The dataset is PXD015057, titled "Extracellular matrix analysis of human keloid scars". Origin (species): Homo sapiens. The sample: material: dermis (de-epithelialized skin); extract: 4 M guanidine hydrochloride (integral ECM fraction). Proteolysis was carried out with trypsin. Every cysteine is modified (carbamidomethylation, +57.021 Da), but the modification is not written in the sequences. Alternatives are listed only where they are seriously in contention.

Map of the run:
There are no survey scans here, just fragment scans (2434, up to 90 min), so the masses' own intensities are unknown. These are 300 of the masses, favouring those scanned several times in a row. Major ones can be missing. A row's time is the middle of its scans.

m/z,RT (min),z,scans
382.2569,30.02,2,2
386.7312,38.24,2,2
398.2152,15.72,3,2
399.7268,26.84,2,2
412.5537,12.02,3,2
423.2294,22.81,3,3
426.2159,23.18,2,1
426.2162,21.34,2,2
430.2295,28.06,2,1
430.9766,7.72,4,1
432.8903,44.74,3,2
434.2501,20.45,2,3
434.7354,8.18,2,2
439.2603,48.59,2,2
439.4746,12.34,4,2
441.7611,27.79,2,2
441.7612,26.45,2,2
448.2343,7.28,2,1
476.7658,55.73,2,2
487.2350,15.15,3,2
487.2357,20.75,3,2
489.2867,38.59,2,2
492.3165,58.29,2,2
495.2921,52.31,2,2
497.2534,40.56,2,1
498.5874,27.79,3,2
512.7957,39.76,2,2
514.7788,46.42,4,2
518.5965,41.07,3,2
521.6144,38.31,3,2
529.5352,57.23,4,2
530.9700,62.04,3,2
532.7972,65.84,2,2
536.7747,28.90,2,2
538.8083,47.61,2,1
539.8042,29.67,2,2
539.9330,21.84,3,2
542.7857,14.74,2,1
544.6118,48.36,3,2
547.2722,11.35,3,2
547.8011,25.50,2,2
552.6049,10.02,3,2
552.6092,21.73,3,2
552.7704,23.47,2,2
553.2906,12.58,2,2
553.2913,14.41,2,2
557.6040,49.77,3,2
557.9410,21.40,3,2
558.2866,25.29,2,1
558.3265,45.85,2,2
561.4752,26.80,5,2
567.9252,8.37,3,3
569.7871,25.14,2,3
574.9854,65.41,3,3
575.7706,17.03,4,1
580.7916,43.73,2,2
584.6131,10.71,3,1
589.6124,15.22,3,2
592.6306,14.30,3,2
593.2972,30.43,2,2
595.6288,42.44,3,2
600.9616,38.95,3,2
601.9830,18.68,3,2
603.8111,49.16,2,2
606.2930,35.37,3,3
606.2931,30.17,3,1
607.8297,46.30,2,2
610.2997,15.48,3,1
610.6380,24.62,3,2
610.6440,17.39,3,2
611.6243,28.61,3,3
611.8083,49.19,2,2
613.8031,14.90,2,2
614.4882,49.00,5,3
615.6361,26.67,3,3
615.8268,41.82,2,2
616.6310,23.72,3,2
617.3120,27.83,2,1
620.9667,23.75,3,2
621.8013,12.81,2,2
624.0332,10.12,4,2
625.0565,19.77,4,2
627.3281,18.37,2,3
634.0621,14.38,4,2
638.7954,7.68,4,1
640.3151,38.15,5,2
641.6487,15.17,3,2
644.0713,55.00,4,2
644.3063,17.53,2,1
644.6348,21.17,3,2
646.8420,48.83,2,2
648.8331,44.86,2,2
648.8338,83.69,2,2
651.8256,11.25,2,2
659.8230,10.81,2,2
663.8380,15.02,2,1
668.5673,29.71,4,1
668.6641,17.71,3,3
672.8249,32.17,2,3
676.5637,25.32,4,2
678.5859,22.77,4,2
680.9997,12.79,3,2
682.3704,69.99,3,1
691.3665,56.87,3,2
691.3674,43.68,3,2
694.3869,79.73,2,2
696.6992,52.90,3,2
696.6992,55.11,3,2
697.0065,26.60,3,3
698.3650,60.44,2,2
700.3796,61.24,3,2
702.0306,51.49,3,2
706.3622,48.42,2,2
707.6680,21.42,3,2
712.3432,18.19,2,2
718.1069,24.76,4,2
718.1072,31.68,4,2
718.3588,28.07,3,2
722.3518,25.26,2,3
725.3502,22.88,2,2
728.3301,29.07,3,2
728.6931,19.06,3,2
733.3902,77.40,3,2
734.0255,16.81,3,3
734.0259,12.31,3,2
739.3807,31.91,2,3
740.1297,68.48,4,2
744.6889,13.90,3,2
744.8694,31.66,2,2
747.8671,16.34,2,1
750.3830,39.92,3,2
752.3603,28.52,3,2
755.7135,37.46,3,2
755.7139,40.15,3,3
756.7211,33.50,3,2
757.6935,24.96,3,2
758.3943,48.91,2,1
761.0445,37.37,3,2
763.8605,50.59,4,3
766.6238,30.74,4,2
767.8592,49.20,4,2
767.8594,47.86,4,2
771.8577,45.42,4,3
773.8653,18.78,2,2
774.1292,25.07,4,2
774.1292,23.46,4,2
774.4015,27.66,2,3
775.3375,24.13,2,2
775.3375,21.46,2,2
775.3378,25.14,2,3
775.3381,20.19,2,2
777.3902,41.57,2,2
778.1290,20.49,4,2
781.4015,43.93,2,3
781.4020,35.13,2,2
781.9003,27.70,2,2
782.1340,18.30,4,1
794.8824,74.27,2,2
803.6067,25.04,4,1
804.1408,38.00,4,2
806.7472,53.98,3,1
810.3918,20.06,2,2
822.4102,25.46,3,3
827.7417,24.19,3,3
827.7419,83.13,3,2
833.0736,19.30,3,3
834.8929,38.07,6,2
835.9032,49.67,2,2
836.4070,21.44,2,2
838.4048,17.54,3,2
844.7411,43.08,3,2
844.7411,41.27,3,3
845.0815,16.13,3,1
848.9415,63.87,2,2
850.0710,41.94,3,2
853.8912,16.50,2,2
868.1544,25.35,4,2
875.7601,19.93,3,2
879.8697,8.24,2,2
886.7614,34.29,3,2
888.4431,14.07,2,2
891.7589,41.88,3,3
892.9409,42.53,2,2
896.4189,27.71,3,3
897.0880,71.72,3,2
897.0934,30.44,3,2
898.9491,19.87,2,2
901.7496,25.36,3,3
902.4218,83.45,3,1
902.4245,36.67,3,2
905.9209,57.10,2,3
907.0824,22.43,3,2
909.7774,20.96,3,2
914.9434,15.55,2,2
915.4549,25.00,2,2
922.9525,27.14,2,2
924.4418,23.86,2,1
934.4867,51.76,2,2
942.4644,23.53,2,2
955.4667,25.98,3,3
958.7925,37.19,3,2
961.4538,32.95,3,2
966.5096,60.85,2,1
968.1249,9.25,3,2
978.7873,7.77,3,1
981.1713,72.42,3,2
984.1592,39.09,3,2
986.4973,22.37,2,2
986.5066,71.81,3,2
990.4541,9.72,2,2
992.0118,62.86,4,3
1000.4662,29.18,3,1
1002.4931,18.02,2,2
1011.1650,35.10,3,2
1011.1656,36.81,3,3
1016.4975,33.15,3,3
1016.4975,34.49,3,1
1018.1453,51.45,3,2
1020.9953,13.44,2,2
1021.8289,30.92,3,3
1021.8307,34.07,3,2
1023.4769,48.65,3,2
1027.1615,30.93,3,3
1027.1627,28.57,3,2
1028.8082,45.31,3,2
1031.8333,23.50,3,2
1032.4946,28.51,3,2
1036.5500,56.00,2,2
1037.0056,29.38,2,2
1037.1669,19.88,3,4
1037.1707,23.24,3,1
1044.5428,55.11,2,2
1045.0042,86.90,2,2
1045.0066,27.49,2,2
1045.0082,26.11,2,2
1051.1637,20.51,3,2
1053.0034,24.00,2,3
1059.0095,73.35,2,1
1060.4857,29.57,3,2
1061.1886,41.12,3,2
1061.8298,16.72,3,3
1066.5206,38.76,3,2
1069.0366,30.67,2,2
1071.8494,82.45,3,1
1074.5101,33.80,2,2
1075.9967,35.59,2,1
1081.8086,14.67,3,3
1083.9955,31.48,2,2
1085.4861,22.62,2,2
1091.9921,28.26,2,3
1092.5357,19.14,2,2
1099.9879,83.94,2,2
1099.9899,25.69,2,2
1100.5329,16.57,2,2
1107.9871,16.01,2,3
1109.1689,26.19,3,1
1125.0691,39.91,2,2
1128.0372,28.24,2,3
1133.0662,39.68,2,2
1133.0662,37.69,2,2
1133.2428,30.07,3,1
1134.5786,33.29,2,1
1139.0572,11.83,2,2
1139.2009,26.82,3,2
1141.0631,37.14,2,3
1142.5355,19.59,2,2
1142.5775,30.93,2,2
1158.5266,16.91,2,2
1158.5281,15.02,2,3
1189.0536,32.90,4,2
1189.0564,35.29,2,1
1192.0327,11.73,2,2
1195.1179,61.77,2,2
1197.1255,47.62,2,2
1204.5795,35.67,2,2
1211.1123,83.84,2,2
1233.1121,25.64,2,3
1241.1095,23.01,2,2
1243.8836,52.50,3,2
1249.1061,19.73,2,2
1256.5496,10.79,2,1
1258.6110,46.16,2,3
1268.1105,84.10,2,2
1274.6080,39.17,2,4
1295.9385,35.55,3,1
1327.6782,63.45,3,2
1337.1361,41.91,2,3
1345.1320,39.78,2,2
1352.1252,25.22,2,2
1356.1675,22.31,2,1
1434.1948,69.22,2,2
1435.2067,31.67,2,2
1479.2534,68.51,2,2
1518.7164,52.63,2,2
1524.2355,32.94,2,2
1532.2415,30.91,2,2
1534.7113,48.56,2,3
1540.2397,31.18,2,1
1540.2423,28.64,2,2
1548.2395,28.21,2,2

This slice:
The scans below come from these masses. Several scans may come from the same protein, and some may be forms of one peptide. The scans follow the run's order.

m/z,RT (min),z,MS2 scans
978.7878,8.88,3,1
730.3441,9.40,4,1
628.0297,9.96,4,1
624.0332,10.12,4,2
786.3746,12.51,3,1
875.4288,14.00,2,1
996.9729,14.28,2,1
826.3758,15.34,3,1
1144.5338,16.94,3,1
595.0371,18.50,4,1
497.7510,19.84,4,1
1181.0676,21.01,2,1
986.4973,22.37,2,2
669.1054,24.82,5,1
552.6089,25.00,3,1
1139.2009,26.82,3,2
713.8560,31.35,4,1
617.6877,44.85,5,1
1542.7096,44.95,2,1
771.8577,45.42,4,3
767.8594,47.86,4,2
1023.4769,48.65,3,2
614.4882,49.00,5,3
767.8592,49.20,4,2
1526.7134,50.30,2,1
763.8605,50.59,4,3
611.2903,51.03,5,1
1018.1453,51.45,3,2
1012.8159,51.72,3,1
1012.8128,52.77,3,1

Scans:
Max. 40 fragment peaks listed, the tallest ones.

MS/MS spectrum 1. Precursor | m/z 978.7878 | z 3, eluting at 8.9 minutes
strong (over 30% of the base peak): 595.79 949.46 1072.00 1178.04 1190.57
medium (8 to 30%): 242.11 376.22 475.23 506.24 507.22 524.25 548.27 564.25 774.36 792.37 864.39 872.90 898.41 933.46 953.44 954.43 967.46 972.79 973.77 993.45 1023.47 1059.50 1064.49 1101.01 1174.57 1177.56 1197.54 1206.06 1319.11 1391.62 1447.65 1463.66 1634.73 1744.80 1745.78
Peak identities: no ion series assigned
Peptide: unassigned

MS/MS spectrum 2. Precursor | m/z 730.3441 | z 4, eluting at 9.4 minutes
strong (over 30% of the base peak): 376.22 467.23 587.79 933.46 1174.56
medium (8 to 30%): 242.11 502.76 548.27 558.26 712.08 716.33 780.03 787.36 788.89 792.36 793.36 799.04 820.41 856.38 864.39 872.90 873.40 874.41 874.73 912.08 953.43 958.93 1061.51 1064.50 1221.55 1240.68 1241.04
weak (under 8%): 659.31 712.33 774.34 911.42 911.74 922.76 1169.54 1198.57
Peak identities: b3+ 242.11; y4+ 376.22; y10++ 467.23; y11++ 502.76; y6+ 548.27; P(+15.99)GSKGD internal 558.26; y13++ 587.79; b10-H2O+ 774.34; y26+++ 780.03; b10+ 792.36; y27+++ 799.04; y9+ 820.41; b20-NH3++ 864.39; b20++ 872.90; b20++ iso1 873.40; y10+ 933.46; y21++ 958.93; y12+ 1061.51; y26++ 1169.54; y13+ 1174.56
Peptide: GPSGPQGPGGPP(+15.99)GP(+15.99)KGNSGEP(+15.99)GAP(+15.99)GSKGDTGAK (long shot); or GPSGPQGPGGP(+15.99)P(+15.99)GPKGNSGEP(+15.99)GAP(+15.99)GSKGDTGAK (long shot)

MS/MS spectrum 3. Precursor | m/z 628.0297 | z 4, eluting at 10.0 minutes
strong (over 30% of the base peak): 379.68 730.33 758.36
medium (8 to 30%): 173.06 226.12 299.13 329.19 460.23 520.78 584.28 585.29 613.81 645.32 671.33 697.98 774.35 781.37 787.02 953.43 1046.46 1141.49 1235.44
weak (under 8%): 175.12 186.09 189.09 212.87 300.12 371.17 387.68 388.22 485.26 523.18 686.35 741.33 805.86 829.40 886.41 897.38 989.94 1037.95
Peak identities: b2+ 173.06; y1+ 175.12; GQ internal 186.09; AGP internal 226.12; P(+15.99)GQ internal 299.13; GEP(+15.99) internal 300.12; y3+ 329.19; y7-NH3++ 371.17; y7++ 379.68; y4+ 460.23; y6+ 645.32; y7-NH3+ 741.33; y7+ 758.36; y8+ 829.40; y9+ 886.41; b11+ 953.43
Peptide: GDAGPAGP(+15.99)KGEP(+15.99)GSP(+15.99)GENGAP(+15.99)GQMGPR (long shot); or GDAGP(+15.99)AGPKGEP(+15.99)GSP(+15.99)GENGAP(+15.99)GQMGPR (long shot)

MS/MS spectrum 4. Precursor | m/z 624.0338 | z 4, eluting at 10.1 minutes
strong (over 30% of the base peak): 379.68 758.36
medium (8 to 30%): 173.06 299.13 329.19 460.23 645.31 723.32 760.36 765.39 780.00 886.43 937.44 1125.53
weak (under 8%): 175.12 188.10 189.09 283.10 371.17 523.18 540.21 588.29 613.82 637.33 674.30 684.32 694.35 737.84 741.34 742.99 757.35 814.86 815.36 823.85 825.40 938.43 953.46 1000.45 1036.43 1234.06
Peak identities: b2+ 173.06; y1+ 175.12; b4-H2O+ 283.10; P(+15.99)GQ internal 299.13; y3+ 329.19; y7-NH3++ 371.17; y7++ 379.68; y4+ 460.23; y5+ 588.29; y6+ 645.31; b16-NH3++ 674.30; y7-NH3+ 741.34; y7+ 758.36; b19-H2O++ 823.85; y9+ 886.43; b11+ 937.44; y10+ 1000.45; y24++ 1125.53
Peptide: GDAGPAGPKGEP(+15.99)GSP(+15.99)GENGAP(+15.99)GQMGPR (long shot)

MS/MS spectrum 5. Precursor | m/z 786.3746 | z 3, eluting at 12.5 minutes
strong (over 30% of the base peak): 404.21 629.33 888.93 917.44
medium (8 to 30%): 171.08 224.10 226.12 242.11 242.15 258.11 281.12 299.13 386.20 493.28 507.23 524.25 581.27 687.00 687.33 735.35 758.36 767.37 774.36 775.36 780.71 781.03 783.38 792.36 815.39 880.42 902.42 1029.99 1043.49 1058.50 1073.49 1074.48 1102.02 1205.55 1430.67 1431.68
Peak identities: P(+15.99)G internal 171.08; b3-H2O+ 224.10; PQ internal 226.12; b3+ 242.11; P(+15.99)GS internal 258.11; b4-H2O+ 281.12; b4+ 299.13; y4-H2O+ 386.20; y4+ 404.21; PP(+15.99)GPK internal 493.28; b6+ 524.25; b7+ 581.27; y7+ 629.33; b9+ 735.35; y8+ 758.36; y26+++ 767.37; y17++ 783.38; b10+ 792.36; y9+ 815.39; y20-NH3++ 880.42; y20++ 888.93; y10+ 902.42; y21++ 917.44; y23++ 1029.99; y24++ 1058.50; y12+ 1073.49; y25++ 1102.02
Peptide: GPSGPQGPGGPP(+15.99)GPKGNSGEPGAP(+15.99)GSK (toss-up); or GPSGPQGPGGPPGP(+15.99)KGNSGEPGAP(+15.99)GSK (long shot)

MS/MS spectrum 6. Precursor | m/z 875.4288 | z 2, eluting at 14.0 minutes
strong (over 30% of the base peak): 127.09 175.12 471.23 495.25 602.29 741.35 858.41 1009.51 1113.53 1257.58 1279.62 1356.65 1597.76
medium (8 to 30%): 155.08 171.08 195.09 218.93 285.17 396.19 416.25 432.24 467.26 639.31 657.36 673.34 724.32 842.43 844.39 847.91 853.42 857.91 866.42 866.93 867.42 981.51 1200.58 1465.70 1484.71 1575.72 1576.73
Peak identities: y1+ 175.12; b3+ 285.17; b5+ 471.23; y7-NH3+ 724.32; y7+ 741.35; p-H2O++ 866.42; p-NH3++ 866.93; a11+ 981.51; b11+ 1009.51; y13+ 1279.62; y15+ 1465.70; b17+ 1575.72; b17+ iso1 1576.73
Peptide: GARGEP(+15.99)GPTGLP(+15.99)GPP(+15.99)GER (long shot)

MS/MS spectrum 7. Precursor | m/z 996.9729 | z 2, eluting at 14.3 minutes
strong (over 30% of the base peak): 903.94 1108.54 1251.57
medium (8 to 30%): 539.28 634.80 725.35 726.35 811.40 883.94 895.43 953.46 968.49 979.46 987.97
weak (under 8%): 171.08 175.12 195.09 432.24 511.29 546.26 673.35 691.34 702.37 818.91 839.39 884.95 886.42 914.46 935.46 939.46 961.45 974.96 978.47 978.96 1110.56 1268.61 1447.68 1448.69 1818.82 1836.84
Peak identities: P(+15.99)G internal 171.08; y1+ 175.12; P(+15.99)GPTGL internal 539.28; y6+ 546.26; y13++ 634.80; y14++ 691.34; y7+ 702.37; b8+ 725.35; y17++ 818.91; b10+ 895.43; y19++ 903.94; p-H2O++ 987.97; y13-NH3+ 1251.57; y13+ 1268.61; b15+ 1447.68; b15+ iso1 1448.69; b20+ 1818.82
Peptide: GEP(+15.99)GPTGLP(+15.99)GPP(+15.99)GERGGP(+15.99)GSR (long shot)

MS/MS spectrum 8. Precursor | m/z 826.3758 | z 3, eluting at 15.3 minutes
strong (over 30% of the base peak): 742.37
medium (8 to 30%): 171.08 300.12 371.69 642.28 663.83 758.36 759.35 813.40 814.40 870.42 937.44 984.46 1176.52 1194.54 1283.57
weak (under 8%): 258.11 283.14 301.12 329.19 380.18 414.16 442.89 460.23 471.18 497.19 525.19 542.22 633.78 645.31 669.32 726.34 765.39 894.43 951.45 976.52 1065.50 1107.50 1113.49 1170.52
Peak identities: P(+15.99)G internal 171.08; P(+15.99)GS internal 258.11; PGQ internal 283.14; GEP(+15.99) internal 300.12; b4+ 301.12; y3+ 329.19; y7++ 371.69; P(+15.99)GEN internal 414.16; y4+ 460.23; P(+15.99)GENG internal 471.18; P(+15.99)GENGA internal 542.22; y13-NH3++ 633.78; y13++ 642.28; y6+ 645.31; y7+ 742.37; y8+ 813.40; y9+ 870.42; b11+ 937.44; y10+ 984.46; b13+ 1107.50; y12+ 1170.52; b14-H2O+ 1176.52; b14+ 1194.54; y13+ 1283.57
Peptide: GDAGPAGPKGEP(+15.99)GSP(+15.99)GENGAPGQMGPR (likely); or GDAGP(+15.99)AGPKGEPGSP(+15.99)GENGAPGQMGPR (long shot)

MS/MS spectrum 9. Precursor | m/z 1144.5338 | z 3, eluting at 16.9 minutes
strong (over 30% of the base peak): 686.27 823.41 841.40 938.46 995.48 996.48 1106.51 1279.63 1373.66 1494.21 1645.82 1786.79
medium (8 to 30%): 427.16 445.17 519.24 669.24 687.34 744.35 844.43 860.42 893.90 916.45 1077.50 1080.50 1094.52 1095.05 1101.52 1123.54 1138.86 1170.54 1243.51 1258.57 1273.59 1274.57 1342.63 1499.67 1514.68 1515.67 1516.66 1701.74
Peak identities: b5-H2O+ 427.16; b5+ 445.17; y5+ 519.24; b8-NH3+ 669.24; b8+ 686.27; y7+ 687.34; y8+ 744.35; y18++ 823.41; y9+ 841.40; b20++ 893.90; y20++ 916.45; y10+ 938.46; y11+ 995.48; y24++ 1095.05; y12-NH3+ 1106.51; y12+ 1123.54; p-NH3+++ 1138.86; b14+ 1243.51; y14+ 1279.63; y30++ 1373.66; y33++ 1494.21; y18+ 1645.82; b20+ 1786.79
Peptide: GNSGEP(+15.99)GAP(+15.99)GSKGDTGAKGEP(+15.99)GPVGVQGPPGPAGEEGK (long shot)

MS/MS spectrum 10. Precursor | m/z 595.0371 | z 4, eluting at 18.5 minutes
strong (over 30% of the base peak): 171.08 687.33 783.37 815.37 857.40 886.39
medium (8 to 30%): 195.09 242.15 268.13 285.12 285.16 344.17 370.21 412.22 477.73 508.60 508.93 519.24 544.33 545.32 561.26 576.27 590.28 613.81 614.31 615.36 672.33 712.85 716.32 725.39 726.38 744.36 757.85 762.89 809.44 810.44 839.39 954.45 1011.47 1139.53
Peak identities: P(+15.99)G internal 171.08; P(+15.99)GP internal 268.13; GVQ internal 285.16; y7++ 344.17; y10++ 477.73; y5+ 519.24; b13-H2O++ 561.26; y6+ 590.28; y7+ 687.33; b8+ 716.32; y8+ 744.36; y9-H2O+ 839.39; y9+ 857.40; b10+ 886.39; y10+ 954.45; y11+ 1011.47; b13+ 1139.53
Peptide: GDTGAKGEP(+15.99)GPVGVQGPP(+15.99)GPAGEEGK (toss-up)

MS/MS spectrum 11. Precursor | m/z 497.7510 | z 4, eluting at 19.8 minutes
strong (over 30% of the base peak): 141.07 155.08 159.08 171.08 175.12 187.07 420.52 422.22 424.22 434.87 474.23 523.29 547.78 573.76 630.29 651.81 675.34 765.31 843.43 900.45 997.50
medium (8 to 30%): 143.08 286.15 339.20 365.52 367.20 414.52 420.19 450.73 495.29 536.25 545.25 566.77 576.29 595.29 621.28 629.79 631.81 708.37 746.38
Peak identities: P(+15.99)G-CO internal 143.08; GP internal 155.08; a2+ 159.08; P(+15.99)G internal 171.08; y1+ 175.12; b2+ 187.07; y11+++ 365.52; P(+15.99)GPV internal 367.20; y8++ 422.22; P(+15.99)GPVG internal 424.22; y9++ 450.73; P(+15.99)GPVGV internal 523.29; y11++ 547.78; y12++ 576.29; y13-NH3++ 631.81; y6+ 675.34; y7+ 746.38; y8+ 843.43; y9+ 900.45; y10+ 997.50
Peptide: GEP(+15.99)GPVGVQGPPGPAGEEGKR (long shot)

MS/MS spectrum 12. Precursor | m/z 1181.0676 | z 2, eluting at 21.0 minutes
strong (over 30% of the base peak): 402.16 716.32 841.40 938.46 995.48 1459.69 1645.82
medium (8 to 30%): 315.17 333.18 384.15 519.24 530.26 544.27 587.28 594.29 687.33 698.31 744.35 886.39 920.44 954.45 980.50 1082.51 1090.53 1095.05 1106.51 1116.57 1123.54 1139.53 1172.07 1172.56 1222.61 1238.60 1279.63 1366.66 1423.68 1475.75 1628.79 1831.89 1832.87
Peak identities: y3-H2O+ 315.17; y3+ 333.18; b5-H2O+ 384.15; b5+ 402.16; y5+ 519.24; b6+ 530.26; b7+ 587.28; y7+ 687.33; b8-H2O+ 698.31; b8+ 716.32; y8+ 744.35; y9+ 841.40; b10+ 886.39; y10-H2O+ 920.44; y10+ 938.46; y21++ 980.50; y11+ 995.48; b12+ 1082.51; y24++ 1095.05; y12-NH3+ 1106.51; y12+ 1123.54; b13+ 1139.53; p-H2O++ 1172.07; p-NH3++ 1172.56; y13+ 1222.61; b14+ 1238.60; y14+ 1279.63; b15+ 1366.66; b16+ 1423.68; y16+ 1475.75; y18-NH3+ 1628.79; y18+ 1645.82; y20+ 1831.89
Peptide: GDTGAKGEP(+15.99)GPVGVQGPPGPAGEEGK (likely)

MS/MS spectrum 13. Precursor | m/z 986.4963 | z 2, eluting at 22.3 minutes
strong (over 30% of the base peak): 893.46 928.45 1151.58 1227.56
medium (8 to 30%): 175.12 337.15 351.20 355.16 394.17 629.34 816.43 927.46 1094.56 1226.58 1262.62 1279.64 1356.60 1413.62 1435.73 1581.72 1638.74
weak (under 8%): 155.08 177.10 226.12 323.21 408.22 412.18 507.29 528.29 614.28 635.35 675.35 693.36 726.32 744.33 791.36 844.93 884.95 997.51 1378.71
Peak identities: y1+ 175.12; GPA internal 226.12; PGPV internal 351.20; PAGE internal 355.16; PGPVG internal 408.22; PGPVGV internal 507.29; y6+ 675.35; b8+ 693.36; y17++ 816.43; y18++ 844.93; y19-NH3++ 884.95; y19++ 893.46; y10+ 997.51; y11+ 1094.56; y12+ 1151.58; y13-NH3+ 1262.62; y13+ 1279.64; y14+ 1378.71; y15+ 1435.73
Peptide: GEPGPVGVQGPPGPAGEEGKR (near certain)

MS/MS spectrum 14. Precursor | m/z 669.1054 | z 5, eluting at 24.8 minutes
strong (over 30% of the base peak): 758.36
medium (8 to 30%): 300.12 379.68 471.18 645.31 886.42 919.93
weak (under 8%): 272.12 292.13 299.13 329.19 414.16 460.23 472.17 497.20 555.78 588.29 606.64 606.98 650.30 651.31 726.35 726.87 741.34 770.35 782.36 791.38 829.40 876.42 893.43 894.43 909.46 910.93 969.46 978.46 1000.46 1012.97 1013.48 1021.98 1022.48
Peak identities: b3+ 292.13; P(+15.99)GQ internal 299.13; GEP(+15.99) internal 300.12; y3+ 329.19; y7++ 379.68; y4+ 460.23; P(+15.99)GENG internal 471.18; y5+ 588.29; y6+ 645.31; y13++ 650.30; b15++ 651.31; y7-NH3+ 741.34; y7+ 758.36; y8+ 829.40; y9+ 886.42; b20++ 893.43; b22-H2O++ 969.46; b22++ 978.46; y10+ 1000.46; b23-H2O++ 1012.97; b23-H2O++ iso1 1013.48; b23++ 1021.98; b23++ iso1 1022.48
Peptide: GFSGLDGAKGDAGPAGP(+15.99)KGEP(+15.99)GSP(+15.99)GENGAP(+15.99)GQMGPR (long shot); or GFSGLDGAKGDAGP(+15.99)AGPKGEP(+15.99)GSP(+15.99)GENGAP(+15.99)GQMGPR (long shot)

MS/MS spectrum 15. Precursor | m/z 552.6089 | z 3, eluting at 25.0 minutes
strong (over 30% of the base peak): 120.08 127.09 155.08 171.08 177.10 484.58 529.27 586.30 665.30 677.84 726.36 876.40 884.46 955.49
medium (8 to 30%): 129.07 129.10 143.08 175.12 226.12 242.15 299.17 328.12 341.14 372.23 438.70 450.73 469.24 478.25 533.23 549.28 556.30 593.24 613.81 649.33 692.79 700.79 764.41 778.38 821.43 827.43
Peak identities: imm. F 120.08; PG-CO internal 127.09; GA internal 129.07; GP(+15.99)-CO internal 143.08; PG internal 155.08; GP(+15.99) internal 171.08; y1+ 175.12; a2+ 177.10; PGA internal 226.12; P(+15.99)K internal 242.15; GP(+15.99)K internal 299.17; PGAD internal 341.14; y10-H2O++ 469.24; y10++ 478.25; y16+++ 484.58; y5+ 529.27; y12++ 556.30; y6+ 586.30; y13++ 613.81; y14++ 649.33; y15++ 677.84; y16++ 726.36; y8+ 827.43; y9+ 884.46; y10+ 955.49
Peptide: GFPGADGVAGP(+15.99)KGPAGER (likely)

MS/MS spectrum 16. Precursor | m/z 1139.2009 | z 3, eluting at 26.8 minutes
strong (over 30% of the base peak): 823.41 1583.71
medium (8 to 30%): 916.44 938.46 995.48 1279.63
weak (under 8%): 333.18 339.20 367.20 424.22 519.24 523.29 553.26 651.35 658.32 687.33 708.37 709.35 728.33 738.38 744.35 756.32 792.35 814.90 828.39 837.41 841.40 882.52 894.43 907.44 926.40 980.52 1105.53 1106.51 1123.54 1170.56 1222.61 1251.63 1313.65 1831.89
Peak identities: no ion series assigned
Peptide: none found

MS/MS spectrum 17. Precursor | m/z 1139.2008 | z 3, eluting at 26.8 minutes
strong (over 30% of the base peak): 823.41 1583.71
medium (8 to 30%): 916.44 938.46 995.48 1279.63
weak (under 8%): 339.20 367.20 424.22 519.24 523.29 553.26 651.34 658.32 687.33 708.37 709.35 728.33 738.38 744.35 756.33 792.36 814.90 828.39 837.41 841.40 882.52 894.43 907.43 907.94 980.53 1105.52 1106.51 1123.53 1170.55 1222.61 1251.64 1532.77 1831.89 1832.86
Peak identities: no ion series assigned
Peptide: none found

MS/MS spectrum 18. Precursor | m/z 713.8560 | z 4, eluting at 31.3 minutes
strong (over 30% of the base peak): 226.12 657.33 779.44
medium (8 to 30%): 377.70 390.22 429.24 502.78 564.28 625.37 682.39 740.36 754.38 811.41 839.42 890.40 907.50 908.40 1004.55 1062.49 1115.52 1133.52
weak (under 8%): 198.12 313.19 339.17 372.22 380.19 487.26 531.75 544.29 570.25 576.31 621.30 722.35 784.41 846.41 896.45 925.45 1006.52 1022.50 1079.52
Peak identities: no ion series assigned
Peptide: none found

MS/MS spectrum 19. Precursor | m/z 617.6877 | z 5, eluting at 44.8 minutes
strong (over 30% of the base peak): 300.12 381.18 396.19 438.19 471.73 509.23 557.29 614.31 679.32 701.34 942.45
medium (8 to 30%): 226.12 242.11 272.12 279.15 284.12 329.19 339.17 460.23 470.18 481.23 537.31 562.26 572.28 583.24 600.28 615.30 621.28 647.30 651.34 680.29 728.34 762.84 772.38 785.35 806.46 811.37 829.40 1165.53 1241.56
Peak identities: PQ internal 226.12; P(+15.99)GA internal 242.11; y5++ 279.15; PGE internal 284.12; GEP(+15.99) internal 300.12; y3+ 329.19; PP(+15.99)GA internal 339.17; P(+15.99)GPP(+15.99) internal 381.18; P(+15.99)GPQ internal 396.19; P(+15.99)GPP(+15.99)G internal 438.19; y4+ 460.23; y10++ 471.73; P(+15.99)GPP(+15.99)GA internal 509.23; y5+ 557.29; PGEP(+15.99)GE internal 583.24; P(+15.99)GPQGF internal 600.28; y6+ 614.31; y13++ 621.28; y7+ 701.34; y16++ 762.84; y8+ 772.38; y17++ 811.37; y9+ 829.40; y10+ 942.45; y13+ 1241.56
Peptide: GLP(+15.99)GPP(+15.99)GAP(+15.99)GPQGFQGPPGEP(+15.99)GEP(+15.99)GASGPMGPR (long shot)

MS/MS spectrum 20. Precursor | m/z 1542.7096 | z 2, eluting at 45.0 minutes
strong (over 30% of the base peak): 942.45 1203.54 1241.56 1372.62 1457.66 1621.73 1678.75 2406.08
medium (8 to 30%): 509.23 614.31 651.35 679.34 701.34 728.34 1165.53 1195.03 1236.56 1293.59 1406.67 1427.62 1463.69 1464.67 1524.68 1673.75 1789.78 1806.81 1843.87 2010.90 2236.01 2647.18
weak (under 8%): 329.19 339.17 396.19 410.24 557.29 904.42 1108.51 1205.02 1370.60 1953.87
Peak identities: y3+ 329.19; PP(+15.99)GA internal 339.17; P(+15.99)GPQ internal 396.19; P(+15.99)GPP(+15.99)GA internal 509.23; y5+ 557.29; y6+ 614.31; a8+ 651.35; b8+ 679.34; y7+ 701.34; y10+ 942.45; y25-NH3++ 1195.03; y25++ 1203.54; y13+ 1241.56; y14+ 1370.60; y29++ 1372.62; b15+ 1406.67; y15+ 1427.62; y31++ 1457.66; b16+ 1463.69; y16+ 1524.68; y17+ 1621.73; y18+ 1678.75; y19-NH3+ 1789.78; y19+ 1806.81; b20+ 1843.87; y20+ 1953.87; y21+ 2010.90; y23+ 2236.01; y25+ 2406.08; y28+ 2647.18
Peptide: GLP(+15.99)GPP(+15.99)GAP(+15.99)GPQGFQGPPGEP(+15.99)GEP(+15.99)GASGPMGPR (likely)

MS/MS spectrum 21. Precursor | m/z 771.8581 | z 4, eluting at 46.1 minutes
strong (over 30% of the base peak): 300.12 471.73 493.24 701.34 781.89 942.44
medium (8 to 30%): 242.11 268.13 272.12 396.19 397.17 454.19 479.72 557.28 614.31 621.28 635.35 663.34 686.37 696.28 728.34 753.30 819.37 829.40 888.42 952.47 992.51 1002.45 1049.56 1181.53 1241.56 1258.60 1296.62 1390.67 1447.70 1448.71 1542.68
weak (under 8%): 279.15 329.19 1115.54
Peak identities: GAP(+15.99) internal 242.11; P(+15.99)GP internal 268.13; y5++ 279.15; P(+15.99)GE internal 300.12; y3+ 329.19; P(+15.99)GPQ internal 396.19; PP(+15.99)GE internal 397.17; y10++ 471.73; P(+15.99)GPPGA internal 493.24; y5+ 557.28; y6+ 614.31; y13++ 621.28; a8+ 635.35; b8+ 663.34; y7+ 701.34; y17++ 819.37; y9+ 829.40; y10+ 942.44; b13+ 1115.54; y13+ 1241.56; b15+ 1390.67; b16+ 1447.70; b16+ iso1 1448.71
Peptide: GLP(+15.99)GPPGAP(+15.99)GPQGFQGPP(+15.99)GEP(+15.99)GEP(+15.99)GASGPMGPR (long shot); or GLPGPP(+15.99)GAP(+15.99)GPQGFQGPP(+15.99)GEP(+15.99)GEP(+15.99)GASGPMGPR (long shot)

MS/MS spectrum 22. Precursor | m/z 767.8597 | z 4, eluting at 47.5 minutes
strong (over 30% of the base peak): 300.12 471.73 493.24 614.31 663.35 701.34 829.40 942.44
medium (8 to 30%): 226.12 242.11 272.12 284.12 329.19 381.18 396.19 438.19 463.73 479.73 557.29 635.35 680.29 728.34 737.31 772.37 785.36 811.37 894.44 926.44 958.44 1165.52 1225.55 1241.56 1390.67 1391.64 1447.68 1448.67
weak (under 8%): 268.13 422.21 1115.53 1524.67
Peak identities: PQ internal 226.12; GAP(+15.99) internal 242.11; P(+15.99)GP internal 268.13; PGE internal 284.12; GEP(+15.99) internal 300.12; y3+ 329.19; PPGE internal 381.18; P(+15.99)GPQ internal 396.19; P(+15.99)GPPG internal 422.21; y10++ 471.73; P(+15.99)GPPGA internal 493.24; y5+ 557.29; y6+ 614.31; a8+ 635.35; b8+ 663.35; y7+ 701.34; y8+ 772.37; y17++ 811.37; y9+ 829.40; y10+ 942.44; y13+ 1241.56; b15+ 1390.67; b16+ 1447.68; y16+ 1524.67
Peptide: GLP(+15.99)GPPGAP(+15.99)GPQGFQGPPGEP(+15.99)GEP(+15.99)GASGPMGPR (long shot)

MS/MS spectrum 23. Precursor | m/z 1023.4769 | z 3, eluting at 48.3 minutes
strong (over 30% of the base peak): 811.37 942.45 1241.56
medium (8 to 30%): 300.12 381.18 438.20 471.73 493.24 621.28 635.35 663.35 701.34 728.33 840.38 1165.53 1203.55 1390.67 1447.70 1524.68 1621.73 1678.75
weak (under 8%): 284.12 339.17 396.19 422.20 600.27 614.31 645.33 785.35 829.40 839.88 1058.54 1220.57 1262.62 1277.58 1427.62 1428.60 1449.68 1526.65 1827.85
Peak identities: PGE internal 284.12; GEP(+15.99) internal 300.12; PGAP(+15.99) internal 339.17; PPGE internal 381.18; P(+15.99)GPQ internal 396.19; y10++ 471.73; P(+15.99)GPPGA internal 493.24; P(+15.99)GPQGF internal 600.27; y6+ 614.31; y13++ 621.28; a8+ 635.35; b8-H2O+ 645.33; b8+ 663.35; y7+ 701.34; y17++ 811.37; y9+ 829.40; y18++ 839.88; y18++ iso1 840.38; y10+ 942.45; y25++ 1203.55; y13+ 1241.56; b14+ 1262.62; b15+ 1390.67; y15+ 1427.62; b16+ 1447.70; y16+ 1524.68; y17+ 1621.73; y18+ 1678.75; b20+ 1827.85
Peptide: GLP(+15.99)GPPGAP(+15.99)GPQGFQGPPGEP(+15.99)GEP(+15.99)GASGPMGPR (long shot); or GLPGPP(+15.99)GAP(+15.99)GPQGFQGPPGEP(+15.99)GEP(+15.99)GASGPMGPR (long shot)

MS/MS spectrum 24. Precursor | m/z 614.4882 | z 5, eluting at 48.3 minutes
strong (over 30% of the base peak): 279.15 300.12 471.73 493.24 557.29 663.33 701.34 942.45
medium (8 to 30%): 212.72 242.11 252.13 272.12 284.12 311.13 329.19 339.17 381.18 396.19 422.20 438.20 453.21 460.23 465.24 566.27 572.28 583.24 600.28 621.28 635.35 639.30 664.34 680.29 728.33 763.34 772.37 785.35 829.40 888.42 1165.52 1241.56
Peak identities: P(+15.99)GA internal 242.11; PGP internal 252.13; y5++ 279.15; P(+15.99)GE internal 300.12; y3+ 329.19; PP(+15.99)GA internal 339.17; QGPP(+15.99) internal 396.19; y4+ 460.23; y10++ 471.73; PGPP(+15.99)GA internal 493.24; y5+ 557.29; y13++ 621.28; y7+ 701.34; y8+ 772.37; y9+ 829.40; y10+ 942.45; y13+ 1241.56
Peptide: GLPGPP(+15.99)GAPGPQGFQGPP(+15.99)GEP(+15.99)GEP(+15.99)GASGPMGPR (long shot); or GLP(+15.99)GPP(+15.99)GAPGPQGFQGPPGEP(+15.99)GEP(+15.99)GASGPMGPR (long shot); or GLPGPP(+15.99)GAP(+15.99)GPQGFQGPPGEP(+15.99)GEP(+15.99)GASGPMGPR (long shot)

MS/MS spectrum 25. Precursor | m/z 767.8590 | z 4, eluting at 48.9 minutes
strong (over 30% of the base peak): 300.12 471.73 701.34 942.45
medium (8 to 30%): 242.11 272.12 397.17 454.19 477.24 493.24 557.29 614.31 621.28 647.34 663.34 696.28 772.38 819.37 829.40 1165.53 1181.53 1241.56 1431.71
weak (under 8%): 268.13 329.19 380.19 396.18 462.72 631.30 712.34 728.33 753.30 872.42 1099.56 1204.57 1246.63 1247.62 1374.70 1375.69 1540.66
Peak identities: P(+15.99)GA internal 242.11; P(+15.99)GP internal 268.13; P(+15.99)GE internal 300.12; y3+ 329.19; PGPQ internal 380.19; QGPP(+15.99) internal 396.18; PP(+15.99)GE internal 397.17; y10-H2O++ 462.72; y10++ 471.73; PPGAPG internal 477.24; P(+15.99)GPPGA internal 493.24; y5+ 557.29; y6+ 614.31; y13++ 621.28; b8+ 663.34; y7+ 701.34; y8+ 772.38; y17++ 819.37; y9+ 829.40; y10+ 942.45; b13+ 1099.56; y13+ 1241.56; b16+ 1431.71; y16+ 1540.66
Peptide: GLP(+15.99)GPPGAPGPQGFQGPP(+15.99)GEP(+15.99)GEP(+15.99)GASGPMGPR (long shot); or GLPGPP(+15.99)GAPGPQGFQGPP(+15.99)GEP(+15.99)GEP(+15.99)GASGPMGPR (long shot); or GLPGPPGAP(+15.99)GPQGFQGPP(+15.99)GEP(+15.99)GEP(+15.99)GASGPMGPR (long shot)

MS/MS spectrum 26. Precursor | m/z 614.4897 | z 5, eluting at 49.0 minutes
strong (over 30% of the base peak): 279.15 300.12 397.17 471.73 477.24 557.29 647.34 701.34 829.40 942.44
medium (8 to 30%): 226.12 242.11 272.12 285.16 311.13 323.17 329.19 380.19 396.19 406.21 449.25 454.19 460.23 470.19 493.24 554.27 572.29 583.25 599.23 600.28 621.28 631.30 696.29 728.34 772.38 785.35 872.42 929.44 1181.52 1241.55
Peak identities: PQ internal 226.12; GAP(+15.99) internal 242.11; y5++ 279.15; P(+15.99)GE internal 300.12; PPGA internal 323.17; y3+ 329.19; P(+15.99)GPQ internal 396.19; PP(+15.99)GE internal 397.17; PGPPG internal 406.21; y4+ 460.23; P(+15.99)GEP(+15.99)G internal 470.19; y10++ 471.73; PGPPGA internal 477.24; PPGAP(+15.99)G internal 493.24; y5+ 557.29; P(+15.99)GEP(+15.99)GE internal 599.23; P(+15.99)GPQGF internal 600.28; y13++ 621.28; y7+ 701.34; y8+ 772.38; y9+ 829.40; y10+ 942.44; y13+ 1241.55
Peptide: GLPGPPGAP(+15.99)GPQGFQGPP(+15.99)GEP(+15.99)GEP(+15.99)GASGPMGPR (long shot); or GLP(+15.99)GPPGAPGPQGFQGPP(+15.99)GEP(+15.99)GEP(+15.99)GASGPMGPR (long shot); or GLP(+15.99)GPPGAP(+15.99)GPQGFQGPPGEP(+15.99)GEP(+15.99)GASGPMGPR (long shot)

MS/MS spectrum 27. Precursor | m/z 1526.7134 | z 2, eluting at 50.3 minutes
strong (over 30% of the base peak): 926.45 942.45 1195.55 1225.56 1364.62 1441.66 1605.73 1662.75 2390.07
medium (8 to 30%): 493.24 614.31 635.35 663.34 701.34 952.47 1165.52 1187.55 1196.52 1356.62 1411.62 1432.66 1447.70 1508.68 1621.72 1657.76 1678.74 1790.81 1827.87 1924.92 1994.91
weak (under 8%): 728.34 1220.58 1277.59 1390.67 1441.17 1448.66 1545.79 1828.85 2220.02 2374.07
Peak identities: PGPP(+15.99)GA internal 493.24; y6+ 614.31; a8+ 635.35; b8+ 663.34; y7+ 701.34; y10+ 942.45; y25++ 1195.55; y13+ 1225.56; y29++ 1364.62; b15+ 1390.67; y15+ 1411.62; y31-H2O++ 1432.66; y31++ 1441.66; b16+ 1447.70; y16+ 1508.68; y17+ 1605.73; y18+ 1662.75; y19+ 1790.81; b20+ 1827.87; b21+ 1924.92; y21+ 1994.91; y23+ 2220.02; y25+ 2390.07
Peptide: GLPGPP(+15.99)GAP(+15.99)GPQGFQGPPGEPGEP(+15.99)GASGPMGPR (long shot); or GLPGPP(+15.99)GAP(+15.99)GPQGFQGPPGEP(+15.99)GEPGASGPMGPR (long shot); or GLP(+15.99)GPPGAP(+15.99)GPQGFQGPPGEPGEP(+15.99)GASGPMGPR (long shot)

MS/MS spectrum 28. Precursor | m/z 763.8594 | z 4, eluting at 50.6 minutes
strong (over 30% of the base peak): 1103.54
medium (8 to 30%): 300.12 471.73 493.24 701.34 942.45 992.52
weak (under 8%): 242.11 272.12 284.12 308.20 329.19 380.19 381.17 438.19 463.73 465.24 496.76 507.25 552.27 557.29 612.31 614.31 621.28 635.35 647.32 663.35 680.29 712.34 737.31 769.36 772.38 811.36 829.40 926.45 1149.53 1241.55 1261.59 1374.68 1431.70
Peak identities: P(+15.99)GA internal 242.11; PGE internal 284.12; GEP(+15.99) internal 300.12; y3+ 329.19; PGPQ internal 380.19; y10++ 471.73; P(+15.99)GPPGA internal 493.24; y5+ 557.29; y6+ 614.31; y13++ 621.28; a8+ 635.35; b8+ 663.35; y7+ 701.34; y8+ 772.38; y17++ 811.36; y9+ 829.40; y10+ 942.45; y13+ 1241.55; b15+ 1374.68; b16+ 1431.70
Peptide: GLP(+15.99)GPPGAPGPQGFQGPPGEP(+15.99)GEP(+15.99)GASGPMGPR (long shot); or GLPGPP(+15.99)GAPGPQGFQGPPGEP(+15.99)GEP(+15.99)GASGPMGPR (long shot)

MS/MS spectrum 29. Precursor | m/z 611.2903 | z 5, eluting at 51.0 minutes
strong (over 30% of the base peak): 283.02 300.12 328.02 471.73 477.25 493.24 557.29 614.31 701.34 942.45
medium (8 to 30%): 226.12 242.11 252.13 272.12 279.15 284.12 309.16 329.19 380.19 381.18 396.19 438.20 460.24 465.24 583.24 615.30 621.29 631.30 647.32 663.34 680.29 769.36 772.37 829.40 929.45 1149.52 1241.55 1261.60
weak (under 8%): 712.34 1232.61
Peak identities: PQ internal 226.12; P(+15.99)GA internal 242.11; GPP internal 252.13; y5++ 279.15; PGE internal 284.12; GEP(+15.99) internal 300.12; GPPG internal 309.16; y3+ 329.19; PGPQ internal 380.19; PPGE internal 381.18; y4+ 460.24; y10++ 471.73; PPGAPG internal 477.25; P(+15.99)GPPGA internal 493.24; y5+ 557.29; y6+ 614.31; y13++ 621.29; b8+ 663.34; y7+ 701.34; y8+ 772.37; y9+ 829.40; y10+ 942.45; y13+ 1241.55
Peptide: GLP(+15.99)GPPGAPGPQGFQGPPGEP(+15.99)GEP(+15.99)GASGPMGPR (long shot); or GLPGPP(+15.99)GAPGPQGFQGPPGEP(+15.99)GEP(+15.99)GASGPMGPR (long shot)

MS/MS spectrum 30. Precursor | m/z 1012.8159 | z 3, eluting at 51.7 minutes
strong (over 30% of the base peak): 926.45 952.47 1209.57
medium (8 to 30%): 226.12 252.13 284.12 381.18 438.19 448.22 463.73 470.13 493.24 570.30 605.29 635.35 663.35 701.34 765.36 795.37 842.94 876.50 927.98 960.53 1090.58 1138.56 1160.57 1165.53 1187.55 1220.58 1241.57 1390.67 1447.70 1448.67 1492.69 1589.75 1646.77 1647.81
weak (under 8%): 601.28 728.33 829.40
Peak identities: PQ internal 226.12; GPP internal 252.13; PGE internal 284.12; PPGE internal 381.18; y10++ 463.73; y13++ 605.29; a8+ 635.35; b8+ 663.35; y7+ 701.34; y17++ 795.37; y9+ 829.40; y10+ 926.45; y25++ 1187.55; y13+ 1209.57; b15+ 1390.67; b16+ 1447.70; y16+ 1492.69; y17+ 1589.75; y18+ 1646.77
Peptide: GLP(+15.99)GPPGAP(+15.99)GPQGFQGPPGEPGEPGASGPMGPR (long shot); or GLPGPP(+15.99)GAP(+15.99)GPQGFQGPPGEPGEPGASGPMGPR (long shot)

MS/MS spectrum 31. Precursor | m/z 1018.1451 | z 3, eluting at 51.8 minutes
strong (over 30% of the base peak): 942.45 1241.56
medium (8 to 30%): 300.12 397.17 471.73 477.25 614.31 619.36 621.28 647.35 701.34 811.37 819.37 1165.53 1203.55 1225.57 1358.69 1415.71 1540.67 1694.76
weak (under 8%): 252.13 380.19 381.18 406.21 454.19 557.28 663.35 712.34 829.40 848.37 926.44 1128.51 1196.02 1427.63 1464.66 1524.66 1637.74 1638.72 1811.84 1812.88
Peak identities: PGP internal 252.13; P(+15.99)GE internal 300.12; PGPQ internal 380.19; PP(+15.99)GE internal 397.17; PGPPG internal 406.21; y10++ 471.73; PGPPGA internal 477.25; y5+ 557.28; y6+ 614.31; a8+ 619.36; y13++ 621.28; b8+ 647.35; y7+ 701.34; y17++ 819.37; y9+ 829.40; y10+ 942.45; y12+ 1128.51; y25++ 1203.55; y13+ 1241.56; b15+ 1358.69; b16+ 1415.71; y15+ 1427.63; y16+ 1540.67; y17+ 1637.74; y18+ 1694.76
Peptide: GLPGPPGAPGPQGFQGPP(+15.99)GEP(+15.99)GEP(+15.99)GASGPMGPR (toss-up)

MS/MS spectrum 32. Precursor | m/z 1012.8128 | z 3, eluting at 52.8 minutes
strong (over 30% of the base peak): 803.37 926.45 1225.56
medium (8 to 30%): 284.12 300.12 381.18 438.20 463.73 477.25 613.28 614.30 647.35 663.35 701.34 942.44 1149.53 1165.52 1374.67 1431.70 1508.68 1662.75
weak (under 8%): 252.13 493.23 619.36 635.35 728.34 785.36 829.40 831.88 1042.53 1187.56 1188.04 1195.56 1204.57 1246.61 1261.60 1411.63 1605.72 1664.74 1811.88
Peak identities: PGP internal 252.13; PGE internal 284.12; GEP(+15.99) internal 300.12; PPGE internal 381.18; y10++ 463.73; PGPPGA internal 477.25; y13++ 613.28; y6+ 614.30; a8+ 619.36; b8+ 647.35; y7+ 701.34; y17++ 803.37; y9+ 829.40; y18++ 831.88; y10+ 926.45; b12+ 1042.53; y13+ 1225.56; b14+ 1246.61; b15+ 1374.67; y15+ 1411.63; b16+ 1431.70; y16+ 1508.68; y17+ 1605.72; y18+ 1662.75; b20+ 1811.88
Peptide: GLPGPPGAP(+15.99)GPQGFQGPPGEP(+15.99)GEPGASGPMGPR (long shot); or GLP(+15.99)GPPGAPGPQGFQGPPGEP(+15.99)GEPGASGPMGPR (long shot); or GLPGPP(+15.99)GAPGPQGFQGPPGEP(+15.99)GEPGASGPMGPR (long shot)

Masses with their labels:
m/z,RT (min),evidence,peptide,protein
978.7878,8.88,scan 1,unassigned,-
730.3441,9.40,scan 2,GPSGPQGPGGPP(+15.99)GP(+15.99)KGNSGEP(+15.99)GAP(+15.99)GSKGDTGAK (only a guess),"COL1A1, if the peptide is right"
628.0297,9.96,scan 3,GDAGPAGP(+15.99)KGEP(+15.99)GSP(+15.99)GENGAP(+15.99)GQMGPR (only a guess),"COL1A1, if the peptide is right"
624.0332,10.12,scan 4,GDAGPAGPKGEP(+15.99)GSP(+15.99)GENGAP(+15.99)GQMGPR (only a guess),"COL1A1, if the peptide is right"
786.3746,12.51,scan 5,GPSGPQGPGGPP(+15.99)GPKGNSGEPGAP(+15.99)GSK (uncertain),"COL1A1, if the peptide is right"
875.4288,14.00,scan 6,GARGEP(+15.99)GPTGLP(+15.99)GPP(+15.99)GER (only a guess),"COL1A1, if the peptide is right"
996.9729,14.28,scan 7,GEP(+15.99)GPTGLP(+15.99)GPP(+15.99)GERGGP(+15.99)GSR (only a guess),"COL1A1, if the peptide is right"
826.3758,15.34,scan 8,GDAGPAGPKGEP(+15.99)GSP(+15.99)GENGAPGQMGPR (uncertain),"COL1A1, if the peptide is right"
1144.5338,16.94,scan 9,GNSGEP(+15.99)GAP(+15.99)GSKGDTGAKGEP(+15.99)GPVGVQGPPGPAGEEGK (only a guess),"COL1A1, if the peptide is right"
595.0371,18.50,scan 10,GDTGAKGEP(+15.99)GPVGVQGPP(+15.99)GPAGEEGK (only a guess),"COL1A1, if the peptide is right"
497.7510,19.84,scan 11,GEP(+15.99)GPVGVQGPPGPAGEEGKR (only a guess),"COL1A1, if the peptide is right"
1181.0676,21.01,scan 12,GDTGAKGEP(+15.99)GPVGVQGPPGPAGEEGK (uncertain),"COL1A1, if the peptide is right"
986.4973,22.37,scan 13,GEPGPVGVQGPPGPAGEEGKR,COL1A1
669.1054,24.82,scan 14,GFSGLDGAKGDAGPAGP(+15.99)KGEP(+15.99)GSP(+15.99)GENGAP(+15.99)GQMGPR (only a guess),"COL1A1, if the peptide is right"
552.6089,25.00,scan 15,GFPGADGVAGP(+15.99)KGPAGER (uncertain),"COL1A1, if the peptide is right"
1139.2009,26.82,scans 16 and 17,unassigned,-
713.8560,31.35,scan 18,unassigned,-
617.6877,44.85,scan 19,GLP(+15.99)GPP(+15.99)GAP(+15.99)GPQGFQGPPGEP(+15.99)GEP(+15.99)GASGPMGPR (only a guess),"COL1A1, if the peptide is right"
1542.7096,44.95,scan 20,GLP(+15.99)GPP(+15.99)GAP(+15.99)GPQGFQGPPGEP(+15.99)GEP(+15.99)GASGPMGPR (uncertain),"COL1A1, if the peptide is right"
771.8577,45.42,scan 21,GLP(+15.99)GPPGAP(+15.99)GPQGFQGPP(+15.99)GEP(+15.99)GEP(+15.99)GASGPMGPR (only a guess),"COL1A1, if the peptide is right"
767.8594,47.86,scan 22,GLP(+15.99)GPPGAP(+15.99)GPQGFQGPPGEP(+15.99)GEP(+15.99)GASGPMGPR (only a guess),"COL1A1, if the peptide is right"
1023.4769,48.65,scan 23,GLP(+15.99)GPPGAP(+15.99)GPQGFQGPPGEP(+15.99)GEP(+15.99)GASGPMGPR (only a guess),"COL1A1, if the peptide is right"
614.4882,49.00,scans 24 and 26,GLPGPPGAP(+15.99)GPQGFQGPP(+15.99)GEP(+15.99)GEP(+15.99)GASGPMGPR (only a guess),"COL1A1, if the peptide is right"
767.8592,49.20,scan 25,GLP(+15.99)GPPGAPGPQGFQGPP(+15.99)GEP(+15.99)GEP(+15.99)GASGPMGPR (only a guess),"COL1A1, if the peptide is right"
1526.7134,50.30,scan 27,GLPGPP(+15.99)GAP(+15.99)GPQGFQGPPGEPGEP(+15.99)GASGPMGPR (only a guess),"COL1A1, if the peptide is right"
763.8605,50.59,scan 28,GLP(+15.99)GPPGAPGPQGFQGPPGEP(+15.99)GEP(+15.99)GASGPMGPR (only a guess),"COL1A1, if the peptide is right"
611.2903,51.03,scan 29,GLP(+15.99)GPPGAPGPQGFQGPPGEP(+15.99)GEP(+15.99)GASGPMGPR (only a guess),"COL1A1, if the peptide is right"
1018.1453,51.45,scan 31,GLPGPPGAPGPQGFQGPP(+15.99)GEP(+15.99)GEP(+15.99)GASGPMGPR (only a guess),"COL1A1, if the peptide is right"
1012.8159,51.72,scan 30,GLP(+15.99)GPPGAP(+15.99)GPQGFQGPPGEPGEPGASGPMGPR (only a guess),"COL1A1, if the peptide is right"
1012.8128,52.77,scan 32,GLPGPPGAP(+15.99)GPQGFQGPPGEP(+15.99)GEPGASGPMGPR (only a guess),"COL1A1, if the peptide is right"